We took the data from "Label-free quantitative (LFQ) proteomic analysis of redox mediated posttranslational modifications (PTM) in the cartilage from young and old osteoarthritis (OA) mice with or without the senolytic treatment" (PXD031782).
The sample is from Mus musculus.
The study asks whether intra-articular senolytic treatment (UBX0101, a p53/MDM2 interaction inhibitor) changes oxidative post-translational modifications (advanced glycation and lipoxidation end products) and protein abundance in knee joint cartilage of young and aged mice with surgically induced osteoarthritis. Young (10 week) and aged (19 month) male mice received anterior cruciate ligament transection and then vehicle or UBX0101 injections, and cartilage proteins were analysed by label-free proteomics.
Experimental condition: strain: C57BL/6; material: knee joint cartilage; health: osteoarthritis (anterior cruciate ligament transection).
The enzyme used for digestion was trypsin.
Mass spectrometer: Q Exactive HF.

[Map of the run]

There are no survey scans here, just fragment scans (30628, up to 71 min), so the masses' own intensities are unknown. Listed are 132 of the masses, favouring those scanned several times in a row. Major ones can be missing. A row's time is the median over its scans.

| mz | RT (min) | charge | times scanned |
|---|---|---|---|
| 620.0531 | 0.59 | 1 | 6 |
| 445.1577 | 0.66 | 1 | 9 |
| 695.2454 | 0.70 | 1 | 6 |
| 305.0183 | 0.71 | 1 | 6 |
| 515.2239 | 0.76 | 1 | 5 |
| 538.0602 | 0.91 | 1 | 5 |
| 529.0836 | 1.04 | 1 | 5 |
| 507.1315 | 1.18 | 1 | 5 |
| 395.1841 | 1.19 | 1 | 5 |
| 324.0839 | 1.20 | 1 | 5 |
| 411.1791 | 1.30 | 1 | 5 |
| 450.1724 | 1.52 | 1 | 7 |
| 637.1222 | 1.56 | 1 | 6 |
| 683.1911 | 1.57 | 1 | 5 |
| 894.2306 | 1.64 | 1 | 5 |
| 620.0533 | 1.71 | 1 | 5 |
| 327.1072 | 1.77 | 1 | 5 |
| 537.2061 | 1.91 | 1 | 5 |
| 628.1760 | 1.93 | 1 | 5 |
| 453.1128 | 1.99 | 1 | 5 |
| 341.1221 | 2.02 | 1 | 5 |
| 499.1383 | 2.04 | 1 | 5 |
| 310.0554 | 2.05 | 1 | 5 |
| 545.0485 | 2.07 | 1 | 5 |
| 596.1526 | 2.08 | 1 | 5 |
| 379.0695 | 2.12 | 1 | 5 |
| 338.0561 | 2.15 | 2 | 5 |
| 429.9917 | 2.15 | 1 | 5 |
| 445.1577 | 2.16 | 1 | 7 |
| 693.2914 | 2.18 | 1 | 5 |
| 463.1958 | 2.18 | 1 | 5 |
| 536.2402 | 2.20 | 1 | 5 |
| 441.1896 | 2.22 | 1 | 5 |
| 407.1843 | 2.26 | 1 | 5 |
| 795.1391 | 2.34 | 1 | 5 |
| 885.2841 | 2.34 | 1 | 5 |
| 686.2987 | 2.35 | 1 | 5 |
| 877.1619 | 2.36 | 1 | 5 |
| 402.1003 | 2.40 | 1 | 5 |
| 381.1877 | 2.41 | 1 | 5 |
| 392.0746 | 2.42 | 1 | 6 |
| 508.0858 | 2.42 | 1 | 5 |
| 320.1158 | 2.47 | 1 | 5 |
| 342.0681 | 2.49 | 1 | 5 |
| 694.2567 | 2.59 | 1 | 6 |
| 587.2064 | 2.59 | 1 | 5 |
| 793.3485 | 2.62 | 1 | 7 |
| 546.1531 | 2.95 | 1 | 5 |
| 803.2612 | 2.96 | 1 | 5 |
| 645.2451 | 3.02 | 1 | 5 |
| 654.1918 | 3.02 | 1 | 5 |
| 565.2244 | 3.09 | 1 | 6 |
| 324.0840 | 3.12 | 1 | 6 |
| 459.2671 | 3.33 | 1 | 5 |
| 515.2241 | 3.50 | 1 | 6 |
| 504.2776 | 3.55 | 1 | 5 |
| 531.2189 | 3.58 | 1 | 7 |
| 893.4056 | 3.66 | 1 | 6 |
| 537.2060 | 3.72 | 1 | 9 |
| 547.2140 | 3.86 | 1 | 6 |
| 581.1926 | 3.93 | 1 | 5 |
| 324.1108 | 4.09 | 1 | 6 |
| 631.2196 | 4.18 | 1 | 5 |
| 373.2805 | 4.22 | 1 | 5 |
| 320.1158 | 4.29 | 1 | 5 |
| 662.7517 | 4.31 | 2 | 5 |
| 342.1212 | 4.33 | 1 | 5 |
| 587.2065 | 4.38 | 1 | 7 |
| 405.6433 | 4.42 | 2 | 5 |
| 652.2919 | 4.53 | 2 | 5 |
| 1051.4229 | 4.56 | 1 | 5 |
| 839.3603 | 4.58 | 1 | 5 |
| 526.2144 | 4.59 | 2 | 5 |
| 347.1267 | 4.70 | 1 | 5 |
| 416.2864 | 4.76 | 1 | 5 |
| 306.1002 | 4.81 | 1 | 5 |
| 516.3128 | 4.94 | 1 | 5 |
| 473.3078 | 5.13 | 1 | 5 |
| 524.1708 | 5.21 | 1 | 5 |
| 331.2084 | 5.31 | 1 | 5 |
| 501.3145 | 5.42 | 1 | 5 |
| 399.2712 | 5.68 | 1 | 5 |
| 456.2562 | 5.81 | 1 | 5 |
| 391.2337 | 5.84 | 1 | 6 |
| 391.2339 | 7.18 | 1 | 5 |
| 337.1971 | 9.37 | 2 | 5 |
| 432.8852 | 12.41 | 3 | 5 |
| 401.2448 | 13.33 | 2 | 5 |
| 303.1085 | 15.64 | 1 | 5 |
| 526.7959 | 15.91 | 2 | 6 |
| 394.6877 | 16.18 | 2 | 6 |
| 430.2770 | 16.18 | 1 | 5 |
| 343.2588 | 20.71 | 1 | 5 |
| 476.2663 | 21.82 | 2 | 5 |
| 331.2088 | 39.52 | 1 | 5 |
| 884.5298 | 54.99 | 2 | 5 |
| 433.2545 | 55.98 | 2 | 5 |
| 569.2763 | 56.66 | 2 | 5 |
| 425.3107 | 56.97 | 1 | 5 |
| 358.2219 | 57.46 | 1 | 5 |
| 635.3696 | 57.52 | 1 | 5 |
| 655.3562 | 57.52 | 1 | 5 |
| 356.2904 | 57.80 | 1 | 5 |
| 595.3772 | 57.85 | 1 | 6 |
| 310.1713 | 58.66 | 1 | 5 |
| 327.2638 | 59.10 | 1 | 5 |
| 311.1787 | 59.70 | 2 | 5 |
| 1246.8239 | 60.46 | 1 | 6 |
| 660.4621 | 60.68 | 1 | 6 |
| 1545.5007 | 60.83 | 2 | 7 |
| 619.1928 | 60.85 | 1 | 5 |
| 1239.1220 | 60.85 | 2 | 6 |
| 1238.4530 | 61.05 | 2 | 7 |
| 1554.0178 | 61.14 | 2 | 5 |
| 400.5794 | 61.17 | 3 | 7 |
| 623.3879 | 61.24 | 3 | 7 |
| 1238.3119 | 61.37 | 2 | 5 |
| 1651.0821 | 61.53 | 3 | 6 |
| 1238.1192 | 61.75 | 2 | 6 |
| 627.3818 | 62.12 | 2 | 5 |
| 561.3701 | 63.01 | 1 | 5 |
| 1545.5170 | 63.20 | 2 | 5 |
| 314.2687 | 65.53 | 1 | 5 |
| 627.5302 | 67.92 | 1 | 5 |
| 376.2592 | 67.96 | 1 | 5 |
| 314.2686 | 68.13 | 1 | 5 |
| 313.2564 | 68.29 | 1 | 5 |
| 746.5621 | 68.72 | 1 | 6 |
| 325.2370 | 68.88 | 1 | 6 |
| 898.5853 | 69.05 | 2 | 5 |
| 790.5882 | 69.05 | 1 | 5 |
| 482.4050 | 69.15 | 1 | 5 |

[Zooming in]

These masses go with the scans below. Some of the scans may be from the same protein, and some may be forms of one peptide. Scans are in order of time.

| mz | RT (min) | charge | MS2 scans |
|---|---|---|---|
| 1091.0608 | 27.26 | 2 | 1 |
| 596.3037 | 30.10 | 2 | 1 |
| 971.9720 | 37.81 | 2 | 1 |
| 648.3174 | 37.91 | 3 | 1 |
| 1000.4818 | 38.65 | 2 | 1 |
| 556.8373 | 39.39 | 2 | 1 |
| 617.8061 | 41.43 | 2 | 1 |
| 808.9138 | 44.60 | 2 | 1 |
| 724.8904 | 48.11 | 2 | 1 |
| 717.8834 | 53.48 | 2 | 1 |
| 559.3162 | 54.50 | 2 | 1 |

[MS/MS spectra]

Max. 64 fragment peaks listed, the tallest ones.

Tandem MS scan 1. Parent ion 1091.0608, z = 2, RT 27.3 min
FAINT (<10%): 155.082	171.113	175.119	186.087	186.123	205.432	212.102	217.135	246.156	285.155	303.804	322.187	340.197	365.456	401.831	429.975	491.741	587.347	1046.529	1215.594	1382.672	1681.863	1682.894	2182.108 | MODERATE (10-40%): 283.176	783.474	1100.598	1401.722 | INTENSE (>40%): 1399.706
Identified fragments: 155.082 = GP internal; 171.113 = b2; 175.119 = y1; 186.087 = NA internal; 186.123 = GK internal; 212.102 = GPG internal; 246.156 = y2; 283.176 = PGK internal; 285.155 = b3; 340.197 = GPGK internal; 587.347 = y5; 783.474 = y7; 1046.529 = y21-H2O²⁺; 1100.598 = y10; 1382.672 = y13-NH3; 1399.706 = y13; 1681.863 = y16
Ranking: {"AVNASGPGKPSDTSEPVLVEAR": "90%"}

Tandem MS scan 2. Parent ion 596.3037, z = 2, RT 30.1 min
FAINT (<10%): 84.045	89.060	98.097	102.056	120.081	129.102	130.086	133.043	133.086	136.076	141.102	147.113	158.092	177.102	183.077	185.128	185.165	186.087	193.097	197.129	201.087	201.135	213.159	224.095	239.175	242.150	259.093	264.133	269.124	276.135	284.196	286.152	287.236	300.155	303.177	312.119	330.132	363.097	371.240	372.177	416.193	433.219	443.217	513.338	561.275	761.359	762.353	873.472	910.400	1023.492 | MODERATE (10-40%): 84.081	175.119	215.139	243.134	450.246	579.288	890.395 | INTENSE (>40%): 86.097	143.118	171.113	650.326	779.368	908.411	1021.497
Identified fragments: 84.045 = immonium E-H2O; 86.097 = immonium L/I; 102.056 = immonium E; 120.081 = immonium F; 143.118 = a2; 158.092 = y1-NH3; 171.113 = b2; 175.119 = y1; 183.077 = EA-H2O internal; 185.165 = VL-CO internal; 201.087 = EA internal; 213.159 = VL internal; 215.139 = LE-CO internal; 243.134 = LE internal; 259.093 = EE internal; 276.135 = FQ internal; 284.196 = b3; 286.152 = y2-NH3; 303.177 = y2; 312.119 = EEA-H2O internal; 330.132 = EEA internal; 372.177 = LEE internal; 433.219 = y3-NH3; 443.217 = LEEA internal; 450.246 = y3; 561.275 = y4-H2O; 579.288 = y4; 650.326 = y5; 761.359 = y6-H2O; 779.368 = y6; 890.395 = y7-H2O; 908.411 = y7; 1021.497 = y8
Ranking: {"AVLEEAEFQR": "99%"}

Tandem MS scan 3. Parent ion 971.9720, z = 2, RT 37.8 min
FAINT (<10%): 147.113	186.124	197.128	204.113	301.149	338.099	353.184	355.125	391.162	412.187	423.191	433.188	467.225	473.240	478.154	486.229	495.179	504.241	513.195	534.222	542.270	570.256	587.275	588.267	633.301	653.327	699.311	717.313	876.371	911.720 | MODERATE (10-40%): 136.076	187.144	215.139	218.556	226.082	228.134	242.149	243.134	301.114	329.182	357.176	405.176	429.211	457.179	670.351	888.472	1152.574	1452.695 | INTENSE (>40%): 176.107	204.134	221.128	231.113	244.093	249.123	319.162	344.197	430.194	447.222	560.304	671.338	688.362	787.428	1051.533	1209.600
Identified fragments: 136.076 = immonium Y; 147.113 = y1; 186.124 = y2-H2O; 187.144 = TI-CO internal; 197.128 = TI-H2O internal; 204.134 = y2; 215.139 = TI internal; 221.128 = a2; 226.082 = EN-H2O internal; 228.134 = VQ internal; 231.113 = b2-H2O; 242.149 = QI internal; 243.134 = IE internal; 244.093 = EN internal; 249.123 = b2; 301.114 = NEG internal; 301.149 = y3-H2O; 319.162 = y3; 329.182 = TVQ internal; 344.197 = b3-H2O; 357.176 = IEN internal; 429.211 = y4-H2O; 430.194 = y4-NH3; 447.222 = y4; 473.240 = b4-H2O; 560.304 = y5; 587.275 = b5-H2O; 588.267 = b5-NH3; 670.351 = y6-H2O; 671.338 = y6-NH3; 688.362 = y6; 717.313 = b6-NH3; 787.428 = y7; 888.472 = y8; 1051.533 = y9; 1152.574 = y10; 1209.600 = y11; 1452.695 = y13
Ranking: {"FTIENEGTYTVQIQDGK": "99%"}

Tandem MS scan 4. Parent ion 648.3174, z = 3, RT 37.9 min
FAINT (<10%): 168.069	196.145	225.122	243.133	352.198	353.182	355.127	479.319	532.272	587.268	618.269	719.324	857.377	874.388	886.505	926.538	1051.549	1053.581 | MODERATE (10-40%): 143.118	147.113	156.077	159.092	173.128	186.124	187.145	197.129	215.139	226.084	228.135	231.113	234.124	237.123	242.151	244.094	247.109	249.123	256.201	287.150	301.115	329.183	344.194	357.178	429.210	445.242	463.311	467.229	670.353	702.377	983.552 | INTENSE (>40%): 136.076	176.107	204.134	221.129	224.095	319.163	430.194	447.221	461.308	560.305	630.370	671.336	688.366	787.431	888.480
Same neutral mass as scan 3, in a different charge state and at about the same time. Shared peaks include that scan's y2, y3, y4, y5, y6, y7, y8 and y9.
Identified fragments: 136.076 = immonium Y; 147.113 = y1; 186.124 = y2-H2O; 187.145 = TI-CO internal; 197.129 = TI-H2O internal; 204.134 = y2; 215.139 = TI internal; 221.129 = a2; 225.122 = IE-H2O internal; 226.084 = EN-H2O internal; 228.135 = VQ internal; 231.113 = b2-H2O; 242.151 = QI internal; 243.133 = IE internal; 244.094 = EN internal; 249.123 = b2; 301.115 = NEG internal; 319.163 = y3; 329.183 = TVQ internal; 344.194 = b3-H2O; 357.178 = IEN internal; 429.210 = y4-H2O; 430.194 = y4-NH3; 447.221 = y4; 560.305 = y5; 670.353 = y6-H2O; 671.336 = y6-NH3; 688.366 = y6; 787.431 = y7; 874.388 = b8-H2O; 888.480 = y8; 1051.549 = y9
Ranking: {"FTIENEGTYTVQIQDGK": "99%"}

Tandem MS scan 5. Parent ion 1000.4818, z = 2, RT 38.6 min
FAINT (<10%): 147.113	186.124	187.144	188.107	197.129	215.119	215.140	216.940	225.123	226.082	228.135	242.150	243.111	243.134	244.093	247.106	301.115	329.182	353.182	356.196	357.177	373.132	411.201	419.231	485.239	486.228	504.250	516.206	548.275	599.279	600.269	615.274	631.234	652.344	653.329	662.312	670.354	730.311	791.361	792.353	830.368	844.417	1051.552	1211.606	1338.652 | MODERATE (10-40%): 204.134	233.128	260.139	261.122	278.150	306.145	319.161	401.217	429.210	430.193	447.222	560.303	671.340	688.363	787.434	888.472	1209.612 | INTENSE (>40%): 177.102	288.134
Compared with scan 4, the neutral mass is about 57.02 Da heavier. Shared peaks include scan 4's y2, y3, y4, y5, y6, y7, y8 and y9. Shifted by that mass: scan 4's b2 to 306.145.
Identified fragments: 147.113 = y1; 177.102 = a1; 186.124 = y2-H2O; 187.144 = TI-CO internal; 197.129 = TI-H2O internal; 204.134 = y2; 215.140 = TI internal; 225.123 = IE-H2O internal; 226.082 = EN-H2O internal; 228.135 = VQ internal; 242.150 = QI internal; 243.134 = IE internal; 244.093 = EN internal; 278.150 = a2; 288.134 = b2-H2O; 301.115 = NEG internal; 306.145 = b2; 319.161 = y3; 329.182 = TVQ internal; 357.177 = IEN internal; 401.217 = b3-H2O; 419.231 = b3; 429.210 = y4-H2O; 430.193 = y4-NH3; 447.222 = y4; 485.239 = QIQD internal; 548.275 = b4; 560.303 = y5; 662.312 = b5; 670.354 = y6-H2O; 671.340 = y6-NH3; 688.363 = y6; 787.434 = y7; 791.361 = b6; 830.368 = b7-H2O; 888.472 = y8; 1051.552 = y9; 1209.612 = y11; 1338.652 = y12
Ranking: {"(+57.02)-FTIENEGTYTVQIQDGK": "70%"}

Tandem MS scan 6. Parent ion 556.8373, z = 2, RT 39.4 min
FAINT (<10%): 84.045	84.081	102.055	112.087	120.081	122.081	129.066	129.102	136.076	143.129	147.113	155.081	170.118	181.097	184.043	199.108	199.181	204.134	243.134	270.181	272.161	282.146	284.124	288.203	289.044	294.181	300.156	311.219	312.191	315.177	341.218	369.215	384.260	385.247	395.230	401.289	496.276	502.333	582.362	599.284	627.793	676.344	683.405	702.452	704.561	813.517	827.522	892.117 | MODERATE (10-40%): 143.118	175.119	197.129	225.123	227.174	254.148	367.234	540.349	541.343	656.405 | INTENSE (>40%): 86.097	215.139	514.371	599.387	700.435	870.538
Identified fragments: 84.045 = immonium E-H2O; 86.097 = immonium L/I; 102.055 = a1; 112.087 = immonium R-NH3; 175.119 = y1; 181.097 = TP-H2O internal; 199.108 = TP internal; 199.181 = II-CO internal; 215.139 = a2; 225.123 = b2-H2O; 227.174 = II internal; 243.134 = b2; 272.161 = a3; 282.146 = b3-H2O; 288.203 = y2; 294.181 = ITP-H2O internal; 300.156 = b3; 312.191 = ITP internal; 369.215 = GITP internal; 384.260 = y3-NH3; 385.247 = LGIT internal; 395.230 = b4-H2O; 401.289 = y3; 496.276 = b5-H2O; 502.333 = y4; 582.362 = y5-NH3; 599.387 = y5; 683.405 = y6-NH3; 700.435 = y6; 813.517 = y7; 870.538 = y8
Ranking: {"ELGITPTIIR": "99%"}

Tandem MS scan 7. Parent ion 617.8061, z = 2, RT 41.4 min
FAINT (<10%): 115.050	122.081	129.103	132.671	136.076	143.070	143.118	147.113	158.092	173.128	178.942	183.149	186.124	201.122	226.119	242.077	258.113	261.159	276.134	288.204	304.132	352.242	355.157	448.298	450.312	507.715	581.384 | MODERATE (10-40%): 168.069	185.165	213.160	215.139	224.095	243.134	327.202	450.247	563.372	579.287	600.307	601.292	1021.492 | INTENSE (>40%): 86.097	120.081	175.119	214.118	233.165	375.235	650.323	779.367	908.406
Relative to scan 2, this peptide measures about 43.00 Da heavier. Recurring here: scan 2's y1, y3, y4, y5, y6, y7 and y8. Shifted by that mass: scan 2's b2 to 214.118, b3 to 327.202.
Identified fragments: 86.097 = immonium L/I; 115.050 = b1; 120.081 = immonium F; 158.092 = y1-NH3; 175.119 = y1; 185.165 = VL-CO internal; 186.124 = a2; 213.160 = VL internal; 214.118 = b2; 215.139 = LE-CO internal; 243.134 = LE internal; 276.134 = FQ internal; 327.202 = b3; 450.247 = y3; 579.287 = y4; 650.323 = y5; 779.367 = y6; 908.406 = y7; 1021.492 = y8
Ranking: {"(+43.01)-AVLEEAEFQR": "85%"}

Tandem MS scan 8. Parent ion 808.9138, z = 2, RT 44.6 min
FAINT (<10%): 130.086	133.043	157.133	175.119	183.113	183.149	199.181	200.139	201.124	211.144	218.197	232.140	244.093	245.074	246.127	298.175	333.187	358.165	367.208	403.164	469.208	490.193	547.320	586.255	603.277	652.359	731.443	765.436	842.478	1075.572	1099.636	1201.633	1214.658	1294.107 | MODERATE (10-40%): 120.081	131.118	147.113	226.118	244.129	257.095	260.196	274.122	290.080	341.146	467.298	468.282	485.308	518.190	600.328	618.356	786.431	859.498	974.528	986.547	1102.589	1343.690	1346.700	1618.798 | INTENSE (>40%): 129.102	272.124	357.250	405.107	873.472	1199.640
Identified fragments: 129.102 = y1-H2O; 130.086 = y1-NH3; 133.043 = immonium C(cam); 147.113 = y1; 246.127 = a2; 260.196 = y2; 274.122 = b2; 341.146 = DQP internal; 357.250 = y3; 403.164 = b3; 405.107 = C(+57.02)ED internal; 467.298 = y4-H2O; 468.282 = y4-NH3; 485.308 = y4; 490.193 = a4; 518.190 = b4; 600.328 = y5; 786.431 = y7; 873.472 = y8; 986.547 = y9; 1099.636 = y10; 1214.658 = y11; 1343.690 = y12
Ranking: {"LC(+57.02)EDLLSSVDQPLK": "99%"}

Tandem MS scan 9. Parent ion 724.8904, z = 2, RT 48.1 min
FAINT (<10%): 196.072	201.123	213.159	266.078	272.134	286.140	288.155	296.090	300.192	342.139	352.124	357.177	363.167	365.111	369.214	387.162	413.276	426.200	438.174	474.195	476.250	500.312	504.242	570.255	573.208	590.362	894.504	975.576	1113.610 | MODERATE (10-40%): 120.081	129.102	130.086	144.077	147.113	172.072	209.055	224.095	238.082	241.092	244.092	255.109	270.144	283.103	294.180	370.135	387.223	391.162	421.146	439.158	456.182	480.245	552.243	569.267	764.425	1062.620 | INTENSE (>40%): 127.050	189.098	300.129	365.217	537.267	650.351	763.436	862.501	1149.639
Identified fragments: 120.081 = immonium F; 129.102 = y1-H2O; 130.086 = y1-NH3; 144.077 = a1; 147.113 = y1; 172.072 = b1; 201.123 = SL internal; 213.159 = LV internal; 244.092 = GDA internal; 270.144 = SSL-H2O internal; 272.134 = a2; 283.103 = b2-NH3; 286.140 = IGD internal; 288.155 = SSL internal; 294.180 = y2; 300.129 = b2; 300.192 = SLV internal; 357.177 = IGDA internal; 365.217 = y3; 370.135 = b3-NH3; 387.162 = b3; 387.223 = SSLV internal; 391.162 = GDAF internal; 413.276 = SLVL internal; 456.182 = b4-H2O; 474.195 = b4; 480.245 = y4; 537.267 = y5; 569.267 = b5-H2O; 570.255 = b5-NH3; 650.351 = y6; 763.436 = y7; 862.501 = y8; 894.504 = b8-H2O; 975.576 = y9; 1062.620 = y10; 1149.639 = y11
Ranking: {"(+57.02)-NQSSLVLIGDAFK": "85%"}

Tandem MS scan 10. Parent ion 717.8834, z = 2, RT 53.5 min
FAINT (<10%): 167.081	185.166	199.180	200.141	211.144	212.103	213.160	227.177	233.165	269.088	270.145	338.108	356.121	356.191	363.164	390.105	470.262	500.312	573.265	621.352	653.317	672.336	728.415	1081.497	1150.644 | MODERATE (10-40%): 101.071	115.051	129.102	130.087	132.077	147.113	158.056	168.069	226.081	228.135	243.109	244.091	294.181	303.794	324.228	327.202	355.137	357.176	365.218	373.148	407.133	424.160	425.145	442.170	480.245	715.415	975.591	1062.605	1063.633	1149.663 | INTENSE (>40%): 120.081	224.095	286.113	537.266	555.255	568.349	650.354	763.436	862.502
Compared with scan 9, the neutral mass is about 14.01 Da lighter. The peaks in common include that scan's y4, y5, y6, y7, y8, y9, y10 and y11. Moved by the same mass: that scan's b1 to 158.056, b2 to 286.113, b3 to 373.148.
Identified fragments: 101.071 = immonium Q; 120.081 = immonium F; 129.102 = y1-H2O; 130.087 = y1-NH3; 147.113 = y1; 158.056 = b1; 185.166 = LV-CO internal; 199.180 = LI-CO internal; 213.160 = LV internal; 227.177 = LI internal; 244.091 = GDA internal; 269.088 = b2-NH3; 286.113 = b2; 294.181 = y2; 355.137 = b3-H2O; 356.121 = b3-NH3; 357.176 = IGDA internal; 365.218 = y3; 373.148 = b3; 442.170 = b4-H2O; 480.245 = y4; 537.266 = y5; 555.255 = b5-H2O; 573.265 = b5; 650.354 = y6; 672.336 = b6; 763.436 = y7; 862.502 = y8; 975.591 = y9; 1062.605 = y10; 1149.663 = y11
Ranking: {"(+43.01)-NQSSLVLIGDAFK": "90%"}

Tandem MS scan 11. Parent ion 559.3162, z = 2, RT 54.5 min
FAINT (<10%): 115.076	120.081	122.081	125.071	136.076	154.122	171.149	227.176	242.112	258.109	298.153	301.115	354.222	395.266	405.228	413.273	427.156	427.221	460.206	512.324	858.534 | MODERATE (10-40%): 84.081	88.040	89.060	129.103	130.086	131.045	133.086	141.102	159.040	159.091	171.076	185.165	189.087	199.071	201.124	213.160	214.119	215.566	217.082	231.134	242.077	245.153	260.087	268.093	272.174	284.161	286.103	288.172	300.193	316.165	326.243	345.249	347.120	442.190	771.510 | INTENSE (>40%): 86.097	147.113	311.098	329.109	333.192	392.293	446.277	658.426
Identified fragments: 84.081 = immonium K-NH3; 86.097 = immonium L/I; 88.040 = immonium D; 129.103 = y1-H2O; 130.086 = y1-NH3; 131.045 = a1; 147.113 = y1; 159.040 = b1; 159.091 = immonium W; 171.076 = TS-H2O internal; 185.165 = LV-CO internal; 189.087 = TS internal; 201.124 = SL internal; 213.160 = LV internal; 227.176 = IL internal; 242.077 = b2-H2O; 260.087 = b2; 300.193 = SLV internal; 316.165 = y2-NH3; 326.243 = LVI internal; 329.109 = b3-H2O; 333.192 = y2; 347.120 = b3; 413.273 = SLVI internal; 442.190 = b4-H2O; 446.277 = y3; 460.206 = b4; 512.324 = VILW internal; 658.426 = y5; 771.510 = y6
Ranking: {"(+43.01)-DTSLVILWK": "90%"}

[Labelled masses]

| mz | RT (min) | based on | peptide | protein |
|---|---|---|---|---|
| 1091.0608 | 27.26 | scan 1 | AVNASGPGKPSDTSEPVLVEAR | Myom2 |
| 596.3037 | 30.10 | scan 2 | AVLEEAEFQR | Myom2 |
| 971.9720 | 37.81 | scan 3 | FTIENEGTYTVQIQDGK | Myom2 |
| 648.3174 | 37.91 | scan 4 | FTIENEGTYTVQIQDGK | Myom2 |
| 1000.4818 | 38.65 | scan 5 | (+57.02)-FTIENEGTYTVQIQDGK (uncertain) | Myom2, if the peptide is right |
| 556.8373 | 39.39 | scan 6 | ELGITPTIIR | Npepl1 |
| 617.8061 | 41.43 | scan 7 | (+43.01)-AVLEEAEFQR | Myom2 |
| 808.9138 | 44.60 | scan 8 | LC(+57.02)EDLLSSVDQPLK | Capzb |
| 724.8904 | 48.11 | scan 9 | (+57.02)-NQSSLVLIGDAFK | Myom2 |
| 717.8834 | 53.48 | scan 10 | (+43.01)-NQSSLVLIGDAFK | Myom2 |
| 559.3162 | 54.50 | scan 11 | (+43.01)-DTSLVILWK | Myom2 |

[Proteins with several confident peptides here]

- Scans 1, 2, 3, 4, 7, 9, 10 and 11: 5 peptides of Myomesin 2 (Myom2, Q14BI5). These scans cover residues 826-834, 889-910, 1080-1096 and 1099-1121 of its 1463 residues. Scan 5 may belong here too.